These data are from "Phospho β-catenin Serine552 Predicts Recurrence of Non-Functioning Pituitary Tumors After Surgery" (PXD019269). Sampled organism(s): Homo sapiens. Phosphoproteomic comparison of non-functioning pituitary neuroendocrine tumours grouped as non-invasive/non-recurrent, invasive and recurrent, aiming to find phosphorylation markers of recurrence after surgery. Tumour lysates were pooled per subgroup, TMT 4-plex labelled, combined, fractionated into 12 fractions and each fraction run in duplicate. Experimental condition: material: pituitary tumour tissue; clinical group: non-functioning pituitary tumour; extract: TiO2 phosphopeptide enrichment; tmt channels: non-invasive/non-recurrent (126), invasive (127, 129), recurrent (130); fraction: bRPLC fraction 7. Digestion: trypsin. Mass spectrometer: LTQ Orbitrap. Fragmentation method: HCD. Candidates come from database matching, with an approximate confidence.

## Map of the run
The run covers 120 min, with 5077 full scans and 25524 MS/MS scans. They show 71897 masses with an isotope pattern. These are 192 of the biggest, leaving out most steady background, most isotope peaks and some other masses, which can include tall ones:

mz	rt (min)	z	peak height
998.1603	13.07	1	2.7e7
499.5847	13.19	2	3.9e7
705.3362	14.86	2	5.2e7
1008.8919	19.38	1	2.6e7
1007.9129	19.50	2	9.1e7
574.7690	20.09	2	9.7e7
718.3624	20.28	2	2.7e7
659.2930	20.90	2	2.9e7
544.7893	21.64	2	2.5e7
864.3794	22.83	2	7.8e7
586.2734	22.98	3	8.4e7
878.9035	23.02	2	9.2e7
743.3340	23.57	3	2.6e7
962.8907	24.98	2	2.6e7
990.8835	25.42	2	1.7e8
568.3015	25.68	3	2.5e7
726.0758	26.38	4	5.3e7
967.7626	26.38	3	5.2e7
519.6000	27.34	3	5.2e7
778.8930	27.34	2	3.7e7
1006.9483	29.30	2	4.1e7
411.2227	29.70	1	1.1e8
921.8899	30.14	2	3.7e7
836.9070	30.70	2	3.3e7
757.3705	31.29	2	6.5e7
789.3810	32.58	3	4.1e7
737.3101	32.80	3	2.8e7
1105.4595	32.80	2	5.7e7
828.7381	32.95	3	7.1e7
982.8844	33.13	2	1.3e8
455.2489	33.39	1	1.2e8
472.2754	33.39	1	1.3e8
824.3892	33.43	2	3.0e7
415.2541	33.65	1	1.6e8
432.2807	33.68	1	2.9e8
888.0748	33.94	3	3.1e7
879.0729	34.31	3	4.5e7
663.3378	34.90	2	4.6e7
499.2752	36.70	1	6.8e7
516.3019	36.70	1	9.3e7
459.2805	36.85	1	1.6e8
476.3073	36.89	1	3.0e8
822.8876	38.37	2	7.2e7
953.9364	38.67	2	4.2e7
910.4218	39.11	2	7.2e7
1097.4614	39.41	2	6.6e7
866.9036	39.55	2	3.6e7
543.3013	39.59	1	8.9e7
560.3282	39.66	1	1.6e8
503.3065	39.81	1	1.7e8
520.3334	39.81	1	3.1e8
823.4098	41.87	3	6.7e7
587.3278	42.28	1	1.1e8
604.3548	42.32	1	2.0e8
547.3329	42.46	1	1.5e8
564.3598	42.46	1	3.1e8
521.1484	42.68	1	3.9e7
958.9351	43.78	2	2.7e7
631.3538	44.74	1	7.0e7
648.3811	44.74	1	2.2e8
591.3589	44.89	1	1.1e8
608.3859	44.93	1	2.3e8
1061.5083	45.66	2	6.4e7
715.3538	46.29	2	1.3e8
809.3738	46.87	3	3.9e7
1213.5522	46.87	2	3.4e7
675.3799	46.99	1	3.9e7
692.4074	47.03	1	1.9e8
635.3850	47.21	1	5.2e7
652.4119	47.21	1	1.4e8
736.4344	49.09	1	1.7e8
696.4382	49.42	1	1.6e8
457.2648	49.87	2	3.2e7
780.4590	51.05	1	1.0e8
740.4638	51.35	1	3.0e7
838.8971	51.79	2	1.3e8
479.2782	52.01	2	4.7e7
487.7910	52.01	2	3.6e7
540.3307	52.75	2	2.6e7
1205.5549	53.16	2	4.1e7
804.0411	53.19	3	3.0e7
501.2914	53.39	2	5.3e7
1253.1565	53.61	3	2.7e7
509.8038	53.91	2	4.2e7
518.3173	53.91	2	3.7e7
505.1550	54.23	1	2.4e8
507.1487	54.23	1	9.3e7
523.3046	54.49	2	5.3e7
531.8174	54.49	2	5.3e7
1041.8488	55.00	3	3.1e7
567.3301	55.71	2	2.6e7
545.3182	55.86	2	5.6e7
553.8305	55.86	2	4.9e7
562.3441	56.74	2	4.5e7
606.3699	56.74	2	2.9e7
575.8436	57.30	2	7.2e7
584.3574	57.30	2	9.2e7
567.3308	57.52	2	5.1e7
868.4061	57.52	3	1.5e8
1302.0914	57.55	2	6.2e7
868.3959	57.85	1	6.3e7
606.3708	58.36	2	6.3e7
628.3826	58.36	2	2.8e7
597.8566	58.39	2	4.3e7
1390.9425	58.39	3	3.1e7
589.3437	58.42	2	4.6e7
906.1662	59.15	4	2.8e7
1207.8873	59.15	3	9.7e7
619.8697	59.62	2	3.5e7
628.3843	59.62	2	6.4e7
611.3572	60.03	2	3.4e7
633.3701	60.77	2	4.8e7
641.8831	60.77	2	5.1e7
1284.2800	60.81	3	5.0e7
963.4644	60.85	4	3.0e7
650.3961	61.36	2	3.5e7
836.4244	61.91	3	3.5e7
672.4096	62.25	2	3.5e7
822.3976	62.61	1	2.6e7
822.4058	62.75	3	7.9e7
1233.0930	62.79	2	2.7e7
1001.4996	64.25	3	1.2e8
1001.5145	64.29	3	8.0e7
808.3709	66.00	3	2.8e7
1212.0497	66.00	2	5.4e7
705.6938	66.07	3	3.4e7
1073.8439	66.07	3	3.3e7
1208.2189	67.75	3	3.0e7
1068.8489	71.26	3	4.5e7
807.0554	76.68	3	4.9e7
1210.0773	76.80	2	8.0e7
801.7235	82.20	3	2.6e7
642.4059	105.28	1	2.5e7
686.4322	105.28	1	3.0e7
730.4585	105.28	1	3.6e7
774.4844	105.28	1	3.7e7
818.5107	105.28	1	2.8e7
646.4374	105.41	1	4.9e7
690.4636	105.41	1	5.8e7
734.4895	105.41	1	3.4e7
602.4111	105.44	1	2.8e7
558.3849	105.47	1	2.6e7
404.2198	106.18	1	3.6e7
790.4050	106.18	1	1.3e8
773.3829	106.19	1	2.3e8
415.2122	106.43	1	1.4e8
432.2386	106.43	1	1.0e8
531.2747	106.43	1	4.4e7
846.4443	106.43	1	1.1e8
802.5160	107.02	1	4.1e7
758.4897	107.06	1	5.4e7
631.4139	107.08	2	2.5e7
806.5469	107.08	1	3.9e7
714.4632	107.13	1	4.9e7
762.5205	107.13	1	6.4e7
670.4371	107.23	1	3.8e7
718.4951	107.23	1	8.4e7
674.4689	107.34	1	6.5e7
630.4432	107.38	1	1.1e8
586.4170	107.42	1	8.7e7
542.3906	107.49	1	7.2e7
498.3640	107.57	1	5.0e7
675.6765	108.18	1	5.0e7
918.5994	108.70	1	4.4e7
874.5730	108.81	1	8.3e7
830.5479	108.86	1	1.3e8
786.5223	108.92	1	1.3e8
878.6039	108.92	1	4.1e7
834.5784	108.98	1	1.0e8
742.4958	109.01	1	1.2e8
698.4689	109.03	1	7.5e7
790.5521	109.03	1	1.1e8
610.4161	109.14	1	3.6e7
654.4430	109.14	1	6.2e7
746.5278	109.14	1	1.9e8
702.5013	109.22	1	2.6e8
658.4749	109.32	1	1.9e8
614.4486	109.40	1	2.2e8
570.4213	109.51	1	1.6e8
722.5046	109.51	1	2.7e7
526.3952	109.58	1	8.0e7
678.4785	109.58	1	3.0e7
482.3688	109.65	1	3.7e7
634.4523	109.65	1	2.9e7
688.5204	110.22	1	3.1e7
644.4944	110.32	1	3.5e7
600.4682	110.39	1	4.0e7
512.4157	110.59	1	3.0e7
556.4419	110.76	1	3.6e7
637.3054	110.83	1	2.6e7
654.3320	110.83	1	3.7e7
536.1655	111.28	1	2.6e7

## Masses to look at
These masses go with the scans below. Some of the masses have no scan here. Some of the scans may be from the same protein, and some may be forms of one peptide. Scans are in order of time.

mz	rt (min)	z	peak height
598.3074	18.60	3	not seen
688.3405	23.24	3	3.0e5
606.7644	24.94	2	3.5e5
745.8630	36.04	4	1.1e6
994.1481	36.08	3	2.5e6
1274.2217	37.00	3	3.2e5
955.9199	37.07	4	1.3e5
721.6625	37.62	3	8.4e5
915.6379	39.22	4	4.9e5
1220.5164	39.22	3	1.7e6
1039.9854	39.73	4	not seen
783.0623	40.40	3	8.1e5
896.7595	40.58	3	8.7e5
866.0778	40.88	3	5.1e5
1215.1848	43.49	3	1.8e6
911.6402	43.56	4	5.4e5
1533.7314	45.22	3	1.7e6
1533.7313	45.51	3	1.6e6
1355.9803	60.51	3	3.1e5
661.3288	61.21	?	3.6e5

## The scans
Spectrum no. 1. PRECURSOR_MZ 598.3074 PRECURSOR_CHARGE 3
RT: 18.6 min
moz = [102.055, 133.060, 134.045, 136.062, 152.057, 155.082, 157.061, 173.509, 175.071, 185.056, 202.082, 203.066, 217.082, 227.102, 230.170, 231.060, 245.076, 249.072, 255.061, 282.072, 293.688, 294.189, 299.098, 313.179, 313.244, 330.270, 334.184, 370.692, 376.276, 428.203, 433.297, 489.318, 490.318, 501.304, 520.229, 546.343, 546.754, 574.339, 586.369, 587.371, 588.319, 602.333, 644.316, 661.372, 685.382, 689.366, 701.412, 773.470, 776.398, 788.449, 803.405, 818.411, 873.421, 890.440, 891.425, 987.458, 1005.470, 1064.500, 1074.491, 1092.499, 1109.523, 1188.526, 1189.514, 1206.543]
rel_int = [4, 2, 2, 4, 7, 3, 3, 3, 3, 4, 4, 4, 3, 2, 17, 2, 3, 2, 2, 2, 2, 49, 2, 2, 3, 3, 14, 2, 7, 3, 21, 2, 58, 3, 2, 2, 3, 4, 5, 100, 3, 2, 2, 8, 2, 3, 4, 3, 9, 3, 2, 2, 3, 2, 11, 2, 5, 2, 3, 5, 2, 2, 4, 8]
Matches:
- DSTK(tmt)DDNSNPGGK(tmt) (high, 99%)
Peak assignments: 587.371 y4, 490.318 y3, 294.189 y4^2, 433.297 y2, 230.170 whole tag, 891.425 b6, 776.398 b5, 1206.543 b9, 661.372 b4, 376.276 y1, 1092.499 b8, 1005.470 b7, 185.056 b2-H2O, 701.412 y5, 574.339 internal TK(tmt)D, 1189.514 b9-NH3, 203.066 b2, 202.082 internal NS, 175.071 a2, 873.421 b6-H2O, 689.366 internal TK(tmt)DD, 588.319 internal K(tmt)DD, 546.754 b8^2, 1074.491 b8-H2O, 788.449 y6, 155.082 internal PG, 231.060 internal DD, 1188.526 b9-H2O, 1064.500 a8, 987.458 b7-H2O, 546.343 internal STK(tmt)

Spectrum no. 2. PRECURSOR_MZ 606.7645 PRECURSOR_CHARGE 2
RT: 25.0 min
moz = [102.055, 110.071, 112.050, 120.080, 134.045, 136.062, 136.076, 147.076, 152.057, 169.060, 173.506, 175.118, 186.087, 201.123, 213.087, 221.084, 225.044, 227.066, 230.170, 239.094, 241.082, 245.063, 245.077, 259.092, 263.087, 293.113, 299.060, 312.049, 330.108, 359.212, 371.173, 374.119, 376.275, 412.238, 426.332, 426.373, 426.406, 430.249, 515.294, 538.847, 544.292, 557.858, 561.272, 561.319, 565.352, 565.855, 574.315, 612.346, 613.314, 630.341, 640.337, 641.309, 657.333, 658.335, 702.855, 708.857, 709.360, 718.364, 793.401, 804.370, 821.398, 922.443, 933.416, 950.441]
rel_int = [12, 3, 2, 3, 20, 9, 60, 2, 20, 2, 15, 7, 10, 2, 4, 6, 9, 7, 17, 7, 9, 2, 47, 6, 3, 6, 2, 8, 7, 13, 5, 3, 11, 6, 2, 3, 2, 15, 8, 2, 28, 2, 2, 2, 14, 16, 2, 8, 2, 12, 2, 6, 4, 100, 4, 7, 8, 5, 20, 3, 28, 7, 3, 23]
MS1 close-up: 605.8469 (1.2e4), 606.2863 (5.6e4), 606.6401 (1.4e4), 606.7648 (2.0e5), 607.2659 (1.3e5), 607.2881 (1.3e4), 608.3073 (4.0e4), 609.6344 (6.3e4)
Matches:
- (tmt)-EANNYEED (high, 99%)
Peak assignments: 658.335 b4, 136.076 imm. Y, 245.077 y2-H2O, 544.292 b3, 821.398 b5, 950.441 b6, 793.401 a5, 134.045 y1, 230.170 whole tag, 430.249 b2, 359.212 b1, 630.341 a4, 102.055 imm. E, 186.087 internal AN, 241.082 internal EE-H2O, 922.443 a6, 259.092 internal EE, 412.238 b2-H2O, 641.309 b4-NH3, 293.113 internal YE, 263.087 y2, 804.370 b5-NH3, 933.416 b6-NH3, 374.119 y3-H2O

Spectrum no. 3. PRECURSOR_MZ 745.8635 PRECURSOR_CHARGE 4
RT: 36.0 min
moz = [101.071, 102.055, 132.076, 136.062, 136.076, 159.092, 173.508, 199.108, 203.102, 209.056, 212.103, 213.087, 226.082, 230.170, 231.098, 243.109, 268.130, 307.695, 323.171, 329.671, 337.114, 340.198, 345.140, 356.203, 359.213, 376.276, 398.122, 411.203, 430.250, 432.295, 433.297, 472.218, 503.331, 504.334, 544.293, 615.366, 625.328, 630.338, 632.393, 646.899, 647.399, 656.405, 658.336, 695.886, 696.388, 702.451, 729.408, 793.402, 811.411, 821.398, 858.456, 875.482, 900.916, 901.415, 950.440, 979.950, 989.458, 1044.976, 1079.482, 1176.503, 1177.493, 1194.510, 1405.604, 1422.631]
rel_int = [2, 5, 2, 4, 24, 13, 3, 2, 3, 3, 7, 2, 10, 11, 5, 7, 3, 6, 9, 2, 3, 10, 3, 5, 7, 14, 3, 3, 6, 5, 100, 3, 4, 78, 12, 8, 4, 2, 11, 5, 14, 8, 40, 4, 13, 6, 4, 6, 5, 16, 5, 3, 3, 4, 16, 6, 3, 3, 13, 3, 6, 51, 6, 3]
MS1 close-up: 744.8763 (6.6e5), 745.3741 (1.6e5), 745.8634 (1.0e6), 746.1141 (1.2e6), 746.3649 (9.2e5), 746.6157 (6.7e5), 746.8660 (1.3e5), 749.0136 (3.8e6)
Matches:
- EANNYEEDPNK(tmt)PTSWTENQAGK(tmt) (fairly high, 90%)
Peak assignments: 433.297 y2, 504.334 y3, 136.076 imm. Y, 376.276 y1, 159.092 imm. W, 230.170 whole tag, 632.393 y4, 615.366 y4-NH3, 212.103 internal PN, 243.109 internal NQ, 102.055 a1, 231.098 internal TE, 858.456 y6-NH3, 729.408 y5-NH3, 901.415 b14-NH3^2, 625.328 y9^2, 472.218 internal PTSW, 1044.976 b16-NH3^2, 875.482 y6, 203.102 internal TE-CO, 345.140 internal TEN, 900.916 b14-H2O^2, 213.087 internal DP, 101.071 imm. Q, 199.108 internal PT

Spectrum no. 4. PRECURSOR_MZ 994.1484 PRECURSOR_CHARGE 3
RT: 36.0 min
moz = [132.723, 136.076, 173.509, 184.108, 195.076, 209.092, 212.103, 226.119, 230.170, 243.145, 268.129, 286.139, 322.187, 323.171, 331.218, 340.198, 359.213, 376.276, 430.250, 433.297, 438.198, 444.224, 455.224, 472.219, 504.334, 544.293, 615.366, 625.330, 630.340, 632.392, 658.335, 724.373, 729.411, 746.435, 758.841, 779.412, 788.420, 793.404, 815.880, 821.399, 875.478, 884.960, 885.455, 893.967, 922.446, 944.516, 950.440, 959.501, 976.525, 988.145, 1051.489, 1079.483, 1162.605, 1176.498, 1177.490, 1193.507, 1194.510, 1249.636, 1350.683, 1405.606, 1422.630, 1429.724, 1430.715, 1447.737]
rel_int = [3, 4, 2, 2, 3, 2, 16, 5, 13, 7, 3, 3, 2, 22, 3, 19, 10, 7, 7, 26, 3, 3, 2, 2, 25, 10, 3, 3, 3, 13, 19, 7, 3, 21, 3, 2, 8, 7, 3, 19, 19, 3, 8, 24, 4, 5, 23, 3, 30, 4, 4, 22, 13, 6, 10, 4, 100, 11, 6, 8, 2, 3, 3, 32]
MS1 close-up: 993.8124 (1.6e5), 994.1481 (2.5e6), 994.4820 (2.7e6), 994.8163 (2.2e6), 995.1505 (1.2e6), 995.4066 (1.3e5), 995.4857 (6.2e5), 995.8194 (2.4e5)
The same neutral mass as scan 3, at another charge and at about the same time. Shared peaks include scan 3's y1, y2, y3, y4 and y6.
Matches:
- EANNYEEDPNK(tmt)PTSWTENQAGK(tmt) (high, 99%)
Peak assignments: 1447.737 y11, 976.525 y7, 433.297 y2, 504.334 y3, 746.435 y5, 875.478 y6, 1162.605 y8, 632.392 y4, 230.170 whole tag, 1249.636 y9, 376.276 y1, 724.373 y11^2, 1350.683 y10, 136.076 imm. Y, 988.145 precursor-H2O^3, 1430.715 y11-NH3, 268.129 internal PTS-H2O, 758.841 b11-NH3^2, 615.366 y4-NH3, 1429.724 y11-H2O, 815.880 b12^2, 959.501 y7-NH3, 286.139 internal PTS, 729.411 y5-NH3, 472.219 internal PTSW

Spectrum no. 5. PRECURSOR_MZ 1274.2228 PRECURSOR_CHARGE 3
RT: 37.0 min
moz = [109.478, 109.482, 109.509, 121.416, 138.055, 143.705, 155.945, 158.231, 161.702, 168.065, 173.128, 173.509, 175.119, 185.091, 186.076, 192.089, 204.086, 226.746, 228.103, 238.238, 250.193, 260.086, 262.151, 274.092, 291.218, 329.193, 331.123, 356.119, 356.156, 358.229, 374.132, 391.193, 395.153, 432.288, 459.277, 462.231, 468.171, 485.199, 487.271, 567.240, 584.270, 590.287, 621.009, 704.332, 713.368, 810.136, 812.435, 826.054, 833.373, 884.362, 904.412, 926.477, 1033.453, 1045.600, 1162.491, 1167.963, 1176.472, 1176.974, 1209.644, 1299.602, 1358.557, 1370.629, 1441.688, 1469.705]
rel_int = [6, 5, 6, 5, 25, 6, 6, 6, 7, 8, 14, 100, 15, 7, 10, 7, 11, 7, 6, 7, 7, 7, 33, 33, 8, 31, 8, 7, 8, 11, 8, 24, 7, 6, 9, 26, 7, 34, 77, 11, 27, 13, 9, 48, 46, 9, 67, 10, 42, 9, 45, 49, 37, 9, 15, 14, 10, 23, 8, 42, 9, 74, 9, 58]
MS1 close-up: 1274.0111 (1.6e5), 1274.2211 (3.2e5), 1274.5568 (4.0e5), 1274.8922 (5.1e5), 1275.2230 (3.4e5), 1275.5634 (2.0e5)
Matches:
- (tmt)-QEPEVNGGSGDAVPSGNEVSENM(ox)EEEAENQAESR (high, 99%)
Peak assignments: 487.271 b2, 1370.629 b12, 812.435 b5, 1469.705 b13, 926.477 b6, 704.332 y6, 713.368 b4, 904.412 y8, 1299.602 b11, 833.373 y7, 1033.453 y9, 485.199 internal PSGNE, 262.151 y2, 584.270 internal PSGNEV, 462.231 y4, 391.193 y3, 1176.974 y21^2 13C, 175.119 y1, 1162.491 y10, 1167.963 y21-NH3^2, 590.287 y5, 358.229 b1, 1176.472 y21^2, 459.277 a2, 331.123 internal SEN, 356.156 internal PSGN, 185.091 internal PS, 260.086 internal SGD

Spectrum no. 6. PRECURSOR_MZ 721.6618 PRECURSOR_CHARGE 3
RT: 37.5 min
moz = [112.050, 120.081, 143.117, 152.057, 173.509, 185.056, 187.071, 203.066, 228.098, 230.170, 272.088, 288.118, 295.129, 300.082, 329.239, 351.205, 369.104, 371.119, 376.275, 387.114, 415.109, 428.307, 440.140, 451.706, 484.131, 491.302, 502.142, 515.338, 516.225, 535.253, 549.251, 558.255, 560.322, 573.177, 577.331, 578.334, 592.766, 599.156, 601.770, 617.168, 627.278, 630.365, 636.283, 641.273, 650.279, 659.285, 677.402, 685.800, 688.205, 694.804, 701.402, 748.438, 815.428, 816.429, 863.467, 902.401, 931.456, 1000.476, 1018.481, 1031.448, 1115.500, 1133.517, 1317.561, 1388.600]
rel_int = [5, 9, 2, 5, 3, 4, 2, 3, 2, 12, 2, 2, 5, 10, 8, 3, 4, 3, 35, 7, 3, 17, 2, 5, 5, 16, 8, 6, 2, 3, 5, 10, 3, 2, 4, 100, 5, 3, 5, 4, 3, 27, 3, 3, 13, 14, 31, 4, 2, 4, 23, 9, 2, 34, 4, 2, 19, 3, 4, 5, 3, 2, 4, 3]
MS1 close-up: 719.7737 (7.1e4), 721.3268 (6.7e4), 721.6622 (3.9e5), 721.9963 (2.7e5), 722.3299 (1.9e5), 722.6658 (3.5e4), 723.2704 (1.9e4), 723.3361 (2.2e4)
Matches:
- (tmt)-VVSDADDSDS(ph)DAVSDK(tmt) (medium, 80%)
- (tmt)-VVSDADDS(ph)DSDAVSDK(tmt) (very low, 20%)
These differ only in where the modification sits.
Peak assignments (best match): 578.334 y3, 376.275 y1, 816.429 b6, 677.402 y4, 630.365 b4, 701.402 b5, 931.456 b7, 428.307 b2, 491.302 y2, 230.170 whole tag, 748.438 y5, 329.239 b1, 515.338 b3, 1317.561 b11-H3PO4, 863.467 y6, 185.056 internal SD-H2O, 1018.481 b8, 560.322 y3-H2O, 203.066 internal SD, 1000.476 b8-H2O, 1115.500 b9-H2O, 1388.600 b12-H3PO4, 187.071 internal DA, 1133.517 b9

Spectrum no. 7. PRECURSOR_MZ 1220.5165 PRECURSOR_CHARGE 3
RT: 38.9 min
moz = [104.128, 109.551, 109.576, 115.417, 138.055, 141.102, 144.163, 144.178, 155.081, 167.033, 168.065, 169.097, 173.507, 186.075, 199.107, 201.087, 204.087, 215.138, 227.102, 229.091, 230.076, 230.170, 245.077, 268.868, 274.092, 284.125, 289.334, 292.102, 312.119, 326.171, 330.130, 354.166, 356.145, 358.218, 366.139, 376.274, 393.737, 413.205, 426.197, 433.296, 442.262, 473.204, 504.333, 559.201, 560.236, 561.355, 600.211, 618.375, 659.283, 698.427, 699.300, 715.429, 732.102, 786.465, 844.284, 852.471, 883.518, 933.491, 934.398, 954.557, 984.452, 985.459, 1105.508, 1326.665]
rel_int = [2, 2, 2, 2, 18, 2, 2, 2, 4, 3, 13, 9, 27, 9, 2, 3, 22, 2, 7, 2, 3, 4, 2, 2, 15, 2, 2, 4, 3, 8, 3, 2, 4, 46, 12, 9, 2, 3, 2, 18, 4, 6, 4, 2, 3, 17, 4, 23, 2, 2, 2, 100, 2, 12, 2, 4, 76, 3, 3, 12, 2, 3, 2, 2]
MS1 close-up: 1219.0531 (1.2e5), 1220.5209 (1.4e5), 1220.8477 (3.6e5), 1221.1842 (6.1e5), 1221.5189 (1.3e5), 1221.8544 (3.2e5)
Matches:
- EAELESPEVM(ox)PEEEDEDDEDGGEEAPAPGGAGK(tmt) (medium, 80%)
- EAELESPEVMP(ox)EEEDEDDEDGGEEAPAPGGAGK(tmt) (very low, 5%)
These differ only in where the modification sits.
Peak assignments (best match): 715.429 y6, 883.518 y8, 358.218 y6^2, 618.375 y5, 433.296 y2, 561.355 y4, 954.557 y9, 786.465 y7, 169.097 internal AP, 376.274 y1, 326.171 internal PEV, 227.102 internal PE, 473.204 internal PEVM(ox), 230.170 whole tag, 504.333 y3, 442.262 y8^2, 155.081 internal PG, 356.145 internal PEE, 600.211 internal PEEED, 330.130 b3, 201.087 b2, 230.076 internal DGG, 985.459 b9 13C, 312.119 b3-H2O, 413.205 internal SPEV, 393.737 y7^2, 699.300 internal PEVM(ox)PE, 984.452 b9, 659.283 b6, 141.102 internal AP-CO, 199.107 internal PE-CO, 245.077 internal ED

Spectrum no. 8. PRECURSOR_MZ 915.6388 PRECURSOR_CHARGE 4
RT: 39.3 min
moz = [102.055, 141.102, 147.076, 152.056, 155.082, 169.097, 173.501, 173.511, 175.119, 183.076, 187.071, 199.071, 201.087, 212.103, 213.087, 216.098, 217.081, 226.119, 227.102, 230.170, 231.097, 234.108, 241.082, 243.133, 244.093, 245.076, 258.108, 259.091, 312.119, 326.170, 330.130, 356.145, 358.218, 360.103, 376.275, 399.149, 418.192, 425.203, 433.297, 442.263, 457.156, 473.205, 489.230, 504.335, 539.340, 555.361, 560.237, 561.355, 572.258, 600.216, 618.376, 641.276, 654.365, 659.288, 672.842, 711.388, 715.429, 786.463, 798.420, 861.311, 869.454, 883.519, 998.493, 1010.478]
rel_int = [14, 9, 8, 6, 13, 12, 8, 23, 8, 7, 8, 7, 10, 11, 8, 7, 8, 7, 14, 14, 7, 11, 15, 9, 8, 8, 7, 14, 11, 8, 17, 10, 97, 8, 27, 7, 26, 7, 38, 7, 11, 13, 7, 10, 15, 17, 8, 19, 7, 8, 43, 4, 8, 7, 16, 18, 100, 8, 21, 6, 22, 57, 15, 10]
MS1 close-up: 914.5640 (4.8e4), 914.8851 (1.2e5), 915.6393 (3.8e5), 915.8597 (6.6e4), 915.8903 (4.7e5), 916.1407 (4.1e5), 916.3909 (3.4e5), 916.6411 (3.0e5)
Matches:
- EAELESPEVM(ox)PEEEDEDDEDGGEEAPAPGGAGK(tmt) (medium, 65%)
- EAELESPEVMP(ox)EEEDEDDEDGGEEAPAPGGAGK(tmt) (very low, 10%)
- EAELESP(ox)EVMPEEEDEDDEDGGEEAPAPGGAGK(tmt) (very low, 10%)
These differ only in where the modification sits.
Peak assignments (best match): 715.429 y6, 358.218 y6^2, 883.519 y8, 618.376 y5, 433.297 y2, 376.275 y1, 561.355 y4, 330.130 b3, 241.082 internal EE-H2O, 259.091 internal EE, 227.102 internal PE, 230.170 whole tag, 102.055 a1, 473.205 internal PEVM(ox), 155.082 internal PG, 169.097 internal AP, 312.119 b3-H2O, 212.103 internal PGG, 201.087 b2, 504.335 y3, 356.145 internal PEE, 243.133 internal EL, 141.102 internal AP-CO, 786.463 y7, 187.071 internal GE, 360.103 internal DED, 217.081 internal ES, 326.170 internal PEV, 600.216 internal PEEED, 244.093 internal GGE, 245.076 internal ED, 659.288 b6, 231.097 internal EE-CO, 226.119 internal APG, 442.263 y8^2, 199.071 internal ES-H2O, 572.258 b5, 183.076 b2-H2O, 425.203 b4-H2O, 641.276 b6-H2O

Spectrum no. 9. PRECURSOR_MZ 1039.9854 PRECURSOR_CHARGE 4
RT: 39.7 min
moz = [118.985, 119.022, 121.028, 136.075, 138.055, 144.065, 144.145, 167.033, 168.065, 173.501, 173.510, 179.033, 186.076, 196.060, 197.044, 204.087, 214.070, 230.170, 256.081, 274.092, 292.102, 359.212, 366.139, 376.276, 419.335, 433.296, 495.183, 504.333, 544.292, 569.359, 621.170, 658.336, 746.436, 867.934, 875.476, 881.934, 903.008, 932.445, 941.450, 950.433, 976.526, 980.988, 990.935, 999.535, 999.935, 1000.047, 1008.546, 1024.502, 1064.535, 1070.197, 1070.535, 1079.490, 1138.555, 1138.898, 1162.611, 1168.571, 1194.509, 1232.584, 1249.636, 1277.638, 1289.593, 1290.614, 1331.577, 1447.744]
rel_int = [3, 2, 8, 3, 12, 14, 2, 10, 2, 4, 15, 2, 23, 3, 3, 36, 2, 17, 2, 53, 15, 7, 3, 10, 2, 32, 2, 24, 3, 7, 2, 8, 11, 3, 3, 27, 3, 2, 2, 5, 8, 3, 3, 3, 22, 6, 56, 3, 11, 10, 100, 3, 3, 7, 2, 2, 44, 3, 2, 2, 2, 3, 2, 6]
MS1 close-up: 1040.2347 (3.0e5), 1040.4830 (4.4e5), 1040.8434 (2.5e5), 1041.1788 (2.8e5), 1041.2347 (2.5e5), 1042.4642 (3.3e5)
Matches:
- (tmt)-EANNYEEDPNK(tmt)PTSWTENQAGK(tmt) and O-linked sugar of composition HexNAc1Hex1NeuAc2 (+947.323 Da), position not fixed by the fragments (fairly high, 90%)
Peak assignments: 1070.535 Y0^3, 1008.546 y14^2, 274.092 NeuAc-H2O, 1194.509 b8, 204.087 HexNAc, 433.296 y2, 881.934 b11^2, 504.333 y3, 186.076 HexNAc-H2O, 230.170 whole tag, 292.102 NeuAc, 144.065 HexNAc fragment, 138.055 HexNAc fragment, 746.436 y5, 376.276 y1, 976.526 y7, 658.336 b4, 359.212 b1, 569.359 internal PNK(tmt), 1447.744 y11, 950.433 b6, 1232.584 b17^2, 1079.490 b7, 875.476 y6, 980.988 b13^2, 366.139 HexHexNAc, 999.535 y14-H2O^2, 1024.502 b14^2, 136.075 imm. Y, 903.008 y12^2, 544.292 b3, 168.065 HexNAc-2H2O, 1162.611 y8, 1249.636 y9

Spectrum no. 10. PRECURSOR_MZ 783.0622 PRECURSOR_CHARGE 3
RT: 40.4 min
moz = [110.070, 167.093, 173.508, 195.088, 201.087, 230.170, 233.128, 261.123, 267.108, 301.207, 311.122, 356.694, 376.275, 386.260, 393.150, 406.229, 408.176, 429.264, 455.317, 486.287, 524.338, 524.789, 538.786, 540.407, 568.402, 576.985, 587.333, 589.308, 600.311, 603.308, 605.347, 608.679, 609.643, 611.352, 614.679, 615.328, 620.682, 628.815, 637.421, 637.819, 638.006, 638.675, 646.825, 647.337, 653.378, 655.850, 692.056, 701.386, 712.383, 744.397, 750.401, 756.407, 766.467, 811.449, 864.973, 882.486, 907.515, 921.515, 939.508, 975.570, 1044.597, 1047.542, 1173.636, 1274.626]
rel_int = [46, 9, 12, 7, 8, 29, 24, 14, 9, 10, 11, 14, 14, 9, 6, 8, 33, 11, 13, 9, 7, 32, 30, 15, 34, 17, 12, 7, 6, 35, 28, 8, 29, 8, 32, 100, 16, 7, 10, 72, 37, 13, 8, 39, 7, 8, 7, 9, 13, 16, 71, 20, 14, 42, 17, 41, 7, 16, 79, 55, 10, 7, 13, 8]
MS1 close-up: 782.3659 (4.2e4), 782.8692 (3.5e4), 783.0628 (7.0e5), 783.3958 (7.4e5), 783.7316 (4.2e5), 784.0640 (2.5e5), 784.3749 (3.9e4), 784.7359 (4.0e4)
Matches:
- (tmt)-AQGEPVAGHES(ph)PK(tmt)IPYE (high, 99%)
Peak assignments: 615.328 b4, 939.508 b8, 637.819 b11-H3PO4^2, 750.401 precursor-H3PO4^3, 975.570 y6, 110.070 imm. H, 811.449 b6, 882.486 b7, 603.308 b10^2, 568.402 internal PK(tmt)I, 408.176 y3, 538.786 b9^2, 230.170 whole tag, 233.128 internal PY-CO, 864.973 b13-H3PO4^2, 261.123 internal PY, 1173.636 y8-H3PO4, 712.383 b5, 455.317 internal PK(tmt), 587.333 a4, 429.264 b2, 311.122 y2, 301.207 b1, 1044.597 y7-H3PO4, 267.108 internal HE, 486.287 b3, 167.093 internal GH-CO, 1274.626 b11-H3PO4, 655.850 y9-H3PO4^2, 195.088 internal GH

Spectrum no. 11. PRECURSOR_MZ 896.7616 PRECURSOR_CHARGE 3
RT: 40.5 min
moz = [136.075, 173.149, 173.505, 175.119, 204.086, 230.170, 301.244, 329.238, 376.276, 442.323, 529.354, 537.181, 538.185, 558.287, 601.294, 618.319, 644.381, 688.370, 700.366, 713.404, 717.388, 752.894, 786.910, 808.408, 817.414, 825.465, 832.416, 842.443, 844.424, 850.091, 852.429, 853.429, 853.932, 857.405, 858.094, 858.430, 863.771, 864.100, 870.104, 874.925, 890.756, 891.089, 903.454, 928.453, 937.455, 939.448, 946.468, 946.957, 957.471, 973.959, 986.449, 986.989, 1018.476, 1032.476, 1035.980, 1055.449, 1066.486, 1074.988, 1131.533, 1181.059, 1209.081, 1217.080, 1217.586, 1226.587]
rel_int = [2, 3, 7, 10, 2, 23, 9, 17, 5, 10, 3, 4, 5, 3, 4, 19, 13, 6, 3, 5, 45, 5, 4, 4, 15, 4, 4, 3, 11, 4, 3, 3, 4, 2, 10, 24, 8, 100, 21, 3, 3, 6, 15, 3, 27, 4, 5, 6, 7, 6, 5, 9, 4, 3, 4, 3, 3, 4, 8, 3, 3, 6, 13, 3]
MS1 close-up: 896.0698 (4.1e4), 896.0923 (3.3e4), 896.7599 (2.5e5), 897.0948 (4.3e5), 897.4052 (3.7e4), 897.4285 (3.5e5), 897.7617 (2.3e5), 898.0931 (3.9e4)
Matches:
- (tmt)-VLSDS(ph)EDEEK(tmt)DADVPGTSTR (high, 99%)
Peak assignments: 864.100 precursor-H3PO4^3, 717.388 y7, 937.455 b13-H3PO4^2, 230.170 whole tag, 618.319 y6, 329.238 b1, 817.414 y13^2, 903.454 y9, 644.381 b4, 844.424 b11-H3PO4^2, 442.323 b2, 175.119 y1, 301.244 a1, 986.989 b14-H3PO4^2, 1131.533 y19-H3PO4^2, 957.471 b7-H3PO4, 688.370 y11^2, 891.089 precursor-NH3^3, 973.959 y16-H3PO4^2, 986.449 b13^2, 752.894 y12^2, 713.404 b5-H3PO4, 1074.988 y18-H3PO4^2, 808.408 y13-H2O^2, 939.448 y15^2, 786.910 b10-H3PO4^2, 1035.980 b14^2, 1018.476 y10, 832.416 y8, 601.294 y6-NH3, 890.756 precursor-H2O^3, 874.925 y14^2, 529.354 b3, 1055.449 b7, 700.366 y7-NH3, 842.443 b6-H3PO4

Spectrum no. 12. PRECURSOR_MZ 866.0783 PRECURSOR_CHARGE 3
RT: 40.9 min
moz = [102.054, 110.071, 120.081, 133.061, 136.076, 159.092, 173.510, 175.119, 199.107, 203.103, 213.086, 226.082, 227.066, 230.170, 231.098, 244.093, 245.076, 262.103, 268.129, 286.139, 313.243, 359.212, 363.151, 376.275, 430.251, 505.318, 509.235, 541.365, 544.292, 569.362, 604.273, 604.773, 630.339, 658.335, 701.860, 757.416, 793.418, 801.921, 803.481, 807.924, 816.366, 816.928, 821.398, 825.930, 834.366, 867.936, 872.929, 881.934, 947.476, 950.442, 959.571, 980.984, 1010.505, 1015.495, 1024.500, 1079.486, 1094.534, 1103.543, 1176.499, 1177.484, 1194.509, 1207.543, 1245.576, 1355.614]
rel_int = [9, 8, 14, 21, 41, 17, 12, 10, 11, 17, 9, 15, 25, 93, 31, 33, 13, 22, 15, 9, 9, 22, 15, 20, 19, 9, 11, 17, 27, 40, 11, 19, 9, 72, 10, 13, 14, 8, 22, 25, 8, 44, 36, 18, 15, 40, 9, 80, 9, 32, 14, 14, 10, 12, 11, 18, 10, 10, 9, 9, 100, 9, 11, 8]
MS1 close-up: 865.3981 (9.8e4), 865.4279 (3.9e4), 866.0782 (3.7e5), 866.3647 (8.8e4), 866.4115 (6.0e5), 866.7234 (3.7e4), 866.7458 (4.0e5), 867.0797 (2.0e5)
Relative to scan 2, the neutral mass is about 1383.70 Da heavier. Recurring here: that scan's b1, b2, b3, b4, b5 and b6.
Matches:
- (tmt)-EANNYEEDPNK(tmt)PTSWTEN (high, 99%)
Peak assignments: 1194.509 b8, 230.170 whole tag, 881.934 b11^2, 658.335 b4, 136.076 imm. Y, 569.362 internal PNK(tmt), 821.398 b5, 244.093 y2-H2O, 950.442 b6, 231.098 internal TE, 544.292 b3, 359.212 b1, 262.103 y2, 133.061 y1, 430.251 b2, 1079.486 b7, 203.103 internal TE-CO, 159.092 imm. W, 834.366 y7, 363.151 y3, 268.129 internal PTS-H2O, 980.984 b13^2, 245.076 y2-NH3, 1015.495 b14-H2O^2, 1024.500 b14^2, 199.107 internal PT, 701.860 y10^2, 286.139 internal PTS, 1177.484 b8-NH3, 630.339 a4, 1176.499 b8-H2O, 102.054 imm. E, 872.929 b11-H2O^2, 213.086 internal DP

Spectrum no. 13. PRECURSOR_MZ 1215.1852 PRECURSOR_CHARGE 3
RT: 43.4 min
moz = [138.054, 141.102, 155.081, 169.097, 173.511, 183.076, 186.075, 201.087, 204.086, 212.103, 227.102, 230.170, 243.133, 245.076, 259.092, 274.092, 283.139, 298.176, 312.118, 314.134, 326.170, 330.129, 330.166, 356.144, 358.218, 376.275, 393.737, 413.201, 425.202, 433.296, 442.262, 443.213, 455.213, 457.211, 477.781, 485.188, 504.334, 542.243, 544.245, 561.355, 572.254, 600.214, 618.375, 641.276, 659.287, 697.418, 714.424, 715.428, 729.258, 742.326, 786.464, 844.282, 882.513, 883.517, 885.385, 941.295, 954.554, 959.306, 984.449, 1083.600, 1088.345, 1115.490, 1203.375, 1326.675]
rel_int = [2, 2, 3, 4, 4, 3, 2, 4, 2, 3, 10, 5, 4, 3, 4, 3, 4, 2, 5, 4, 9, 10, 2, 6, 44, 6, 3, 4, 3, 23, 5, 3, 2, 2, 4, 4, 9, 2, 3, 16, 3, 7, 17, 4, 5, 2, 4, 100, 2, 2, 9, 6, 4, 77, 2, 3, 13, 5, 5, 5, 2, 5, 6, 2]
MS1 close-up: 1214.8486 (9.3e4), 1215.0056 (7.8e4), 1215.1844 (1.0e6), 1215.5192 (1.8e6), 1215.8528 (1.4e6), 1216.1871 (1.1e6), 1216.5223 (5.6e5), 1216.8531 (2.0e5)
Matches:
- EAELESPEVMPEEEDEDDEDGGEEAPAPGGAGK(tmt) (high, 99%)
Peak assignments: 715.428 y6, 883.517 y8, 358.218 y6^2, 433.296 y2, 618.375 y5, 561.355 y4, 954.554 y9, 227.102 internal PE, 330.129 b3, 786.464 y7, 326.170 internal PEV, 504.334 y3, 600.214 internal PEEED, 376.275 y1, 356.144 internal PEE, 1083.600 y10, 659.287 b6, 230.170 whole tag, 984.449 b9, 312.118 b3-H2O, 1115.490 b10, 442.262 y8^2, 485.188 internal PEEE, 243.133 internal EL, 201.087 b2, 314.134 internal ESP, 169.097 internal AP, 413.201 internal SPEV, 641.276 b6-H2O, 283.139 internal APGG, 259.092 internal EE, 477.781 y9^2, 155.081 internal PG, 425.202 b4-H2O, 212.103 internal PGG, 443.213 b4, 572.254 b5, 245.076 internal ED, 393.737 y7^2, 183.076 b2-H2O, 1326.675 y13, 330.166 internal LES, 141.102 internal AP-CO, 457.211 internal PEVM, 885.385 b8, 729.258 internal PEEEDE

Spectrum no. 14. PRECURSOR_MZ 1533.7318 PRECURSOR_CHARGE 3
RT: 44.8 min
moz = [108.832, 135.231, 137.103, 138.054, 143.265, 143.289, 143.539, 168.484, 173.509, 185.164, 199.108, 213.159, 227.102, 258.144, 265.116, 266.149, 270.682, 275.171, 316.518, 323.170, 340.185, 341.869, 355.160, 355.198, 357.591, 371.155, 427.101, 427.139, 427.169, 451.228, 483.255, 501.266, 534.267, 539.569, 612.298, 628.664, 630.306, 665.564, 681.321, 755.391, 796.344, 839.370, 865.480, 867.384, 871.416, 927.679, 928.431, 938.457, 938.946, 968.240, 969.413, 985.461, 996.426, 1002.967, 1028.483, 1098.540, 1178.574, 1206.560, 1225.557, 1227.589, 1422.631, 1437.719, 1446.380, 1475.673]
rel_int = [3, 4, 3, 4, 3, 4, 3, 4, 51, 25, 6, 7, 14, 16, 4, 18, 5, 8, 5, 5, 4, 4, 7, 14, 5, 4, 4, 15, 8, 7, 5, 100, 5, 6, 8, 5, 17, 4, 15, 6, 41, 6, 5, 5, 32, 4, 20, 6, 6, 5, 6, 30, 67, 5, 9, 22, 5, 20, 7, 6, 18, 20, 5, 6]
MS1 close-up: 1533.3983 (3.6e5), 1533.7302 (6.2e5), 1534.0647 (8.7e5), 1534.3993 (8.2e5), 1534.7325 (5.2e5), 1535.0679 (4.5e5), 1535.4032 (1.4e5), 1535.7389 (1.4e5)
Matches:
- (tmt)-YEEYGGGEELPEYPPQ(deam)GFYPAPERPYVPPPPPPPDGLDR (low, 50%)
- (tmt)-LITRLENTQYDAANGMDDEEDFNNSPALGNNSPWNSK(tmt) (very low, 10%)
- (tmt)-YEEYGGGEELPEYPPQGFYPAPERPYVPPPPPPPDGLDR selected as M+1 (very low, 10%)
- other (very low, 30%)
Peak assignments (best match): 871.416 b5, 985.461 b7, 928.431 b6

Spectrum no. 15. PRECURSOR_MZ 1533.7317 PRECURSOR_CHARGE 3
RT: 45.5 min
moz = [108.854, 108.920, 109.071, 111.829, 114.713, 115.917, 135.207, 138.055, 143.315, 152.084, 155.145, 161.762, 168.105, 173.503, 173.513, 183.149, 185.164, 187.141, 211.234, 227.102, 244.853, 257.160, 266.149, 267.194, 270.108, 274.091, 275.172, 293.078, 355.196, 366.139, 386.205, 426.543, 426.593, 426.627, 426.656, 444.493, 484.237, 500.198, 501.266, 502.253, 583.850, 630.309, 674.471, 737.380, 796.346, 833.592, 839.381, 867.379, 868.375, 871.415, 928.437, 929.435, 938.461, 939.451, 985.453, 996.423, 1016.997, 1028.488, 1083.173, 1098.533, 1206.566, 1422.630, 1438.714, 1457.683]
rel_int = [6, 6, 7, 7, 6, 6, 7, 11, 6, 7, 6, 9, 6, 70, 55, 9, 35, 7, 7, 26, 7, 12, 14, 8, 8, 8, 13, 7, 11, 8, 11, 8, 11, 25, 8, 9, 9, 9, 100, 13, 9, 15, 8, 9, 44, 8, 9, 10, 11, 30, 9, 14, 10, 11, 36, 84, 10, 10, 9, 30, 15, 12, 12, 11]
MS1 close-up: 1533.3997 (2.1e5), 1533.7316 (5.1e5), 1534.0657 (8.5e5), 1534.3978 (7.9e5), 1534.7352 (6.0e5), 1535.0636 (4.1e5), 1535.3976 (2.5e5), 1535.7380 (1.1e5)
Matches:
- (tmt)-YEEYGGGEELPEYPPQ(deam)GFYPAPERPYVPPPPPPPDGLDR (low, 50%)
- (tmt)-YEEYGGGEELPEYPPQGFYPAPERPYVPPPPPPPDGLDR selected as M+1 (very low, 10%)
- other (low, 40%)
Either deamidation, or the instrument picked a heavier isotope.
Peak assignments (best match): 985.453 b7, 871.415 b5, 386.205 y3-NH3, 928.437 b6

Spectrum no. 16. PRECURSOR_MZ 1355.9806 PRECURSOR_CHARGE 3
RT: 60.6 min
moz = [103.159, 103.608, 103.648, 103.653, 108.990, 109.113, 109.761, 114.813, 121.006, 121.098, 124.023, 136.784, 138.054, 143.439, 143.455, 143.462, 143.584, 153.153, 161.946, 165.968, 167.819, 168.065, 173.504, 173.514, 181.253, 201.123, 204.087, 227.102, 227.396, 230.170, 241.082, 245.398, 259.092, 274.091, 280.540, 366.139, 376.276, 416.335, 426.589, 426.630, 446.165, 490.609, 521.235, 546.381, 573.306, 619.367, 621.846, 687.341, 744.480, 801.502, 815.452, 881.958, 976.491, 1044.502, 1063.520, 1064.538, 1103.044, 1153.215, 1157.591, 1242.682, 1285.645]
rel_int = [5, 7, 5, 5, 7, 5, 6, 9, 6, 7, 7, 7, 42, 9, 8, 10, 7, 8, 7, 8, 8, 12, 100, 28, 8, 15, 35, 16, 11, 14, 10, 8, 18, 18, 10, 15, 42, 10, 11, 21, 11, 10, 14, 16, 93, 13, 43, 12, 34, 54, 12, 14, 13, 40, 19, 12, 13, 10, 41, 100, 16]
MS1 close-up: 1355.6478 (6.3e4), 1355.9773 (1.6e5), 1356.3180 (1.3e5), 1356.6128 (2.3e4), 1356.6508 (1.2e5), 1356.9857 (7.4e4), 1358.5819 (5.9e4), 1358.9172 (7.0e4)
Matches:
- (tmt)-EVDPSTGELQSLQMPES(ph)EGPSSLDPSQEGPTGLK(tmt) selected as M+1 (very low, 25%)
- (tmt)-EVDPSTGELQS(ph)LQMPESEGPSSLDPSQEGPTGLK(tmt) selected as M+1 (very low, 25%)
- (tmt)-EVDPSTGELQSLQMPESEGPSS(ph)LDPSQEGPTGLK(tmt) selected as M+1 (very low, 20%)
- (tmt)-EVDPSTGELQSLQMPESEGPS(ph)SLDPSQEGPTGLK(tmt) selected as M+1 (very low, 20%)
These differ only in where the modification sits.
Peak assignments (best match): 1242.682 y10, 573.306 b3, 801.502 y6, 621.846 y10^2, 376.276 y1, 1157.591 b9, 1044.502 b8, 744.480 y5, 1063.520 y19-H3PO4^2, 1285.645 b10, 546.381 y3, 227.102 internal PE, 201.123 internal SL, 230.170 whole tag

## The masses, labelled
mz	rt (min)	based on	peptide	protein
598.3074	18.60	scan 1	DSTK(tmt)DDNSNPGGK(tmt)	SCG3
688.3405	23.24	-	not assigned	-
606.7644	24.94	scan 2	(tmt)-EANNYEED	SCG3
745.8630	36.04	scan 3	EANNYEEDPNK(tmt)PTSWTENQAGK(tmt)	SCG3
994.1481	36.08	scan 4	EANNYEEDPNK(tmt)PTSWTENQAGK(tmt)	SCG3
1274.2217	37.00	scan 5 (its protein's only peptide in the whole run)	(tmt)-QEPEVNGGSGDAVPSGNEVSENM(ox)EEEAENQAESR	NASP (rests on one peptide)
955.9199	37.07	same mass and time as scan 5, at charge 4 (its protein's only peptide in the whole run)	(tmt)-QEPEVNGGSGDAVPSGNEVSENM(ox)EEEAENQAESR	NASP (rests on one peptide)
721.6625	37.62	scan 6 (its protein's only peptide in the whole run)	(tmt)-VVSDADDSDS(ph)DAVSDK(tmt) (site uncertain)	IWS1 (rests on one peptide)
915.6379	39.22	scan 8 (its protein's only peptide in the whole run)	EAELESPEVM(ox)PEEEDEDDEDGGEEAPAPGGAGK(tmt) (site uncertain)	SUGP2 (rests on one peptide)
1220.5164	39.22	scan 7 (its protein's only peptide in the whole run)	EAELESPEVM(ox)PEEEDEDDEDGGEEAPAPGGAGK(tmt) (site uncertain)	SUGP2 (rests on one peptide)
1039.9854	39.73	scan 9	(tmt)-EANNYEEDPNK(tmt)PTSWTENQAGK(tmt), carrying O-linked sugar of composition HexNAc1Hex1NeuAc2 (+947.323 Da) at an undetermined site	SCG3
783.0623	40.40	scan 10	(tmt)-AQGEPVAGHES(ph)PK(tmt)IPYE	SEC31A
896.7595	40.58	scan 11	(tmt)-VLSDS(ph)EDEEK(tmt)DADVPGTSTR	PHIP
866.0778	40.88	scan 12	(tmt)-EANNYEEDPNK(tmt)PTSWTEN	SCG3
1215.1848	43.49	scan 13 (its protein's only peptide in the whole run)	EAELESPEVMPEEEDEDDEDGGEEAPAPGGAGK(tmt)	SUGP2 (rests on one peptide)
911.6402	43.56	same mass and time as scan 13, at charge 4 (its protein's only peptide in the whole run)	EAELESPEVMPEEEDEDDEDGGEEAPAPGGAGK(tmt)	SUGP2 (rests on one peptide)
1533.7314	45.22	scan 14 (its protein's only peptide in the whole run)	(tmt)-YEEYGGGEELPEYPPQ(deam)GFYPAPERPYVPPPPPPPDGLDR (only a guess)	LOXL1, if the peptide is right (rests on one peptide)
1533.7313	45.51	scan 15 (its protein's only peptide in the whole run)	(tmt)-YEEYGGGEELPEYPPQ(deam)GFYPAPERPYVPPPPPPPDGLDR (only a guess)	LOXL1, if the peptide is right (rests on one peptide)
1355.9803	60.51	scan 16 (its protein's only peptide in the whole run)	(tmt)-EVDPSTGELQSLQMPES(ph)EGPSSLDPSQEGPTGLK(tmt) selected as M+1 (site uncertain)	SQSTM1 (rests on one peptide)
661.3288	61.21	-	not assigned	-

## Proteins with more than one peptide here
- Scans 1, 2, 3, 4, 9 and 12: 4 peptides of Secretogranin-3 (SCG3, Q8WXD2). These scans cover residues 204-225 and 385-397 of its 468 residues.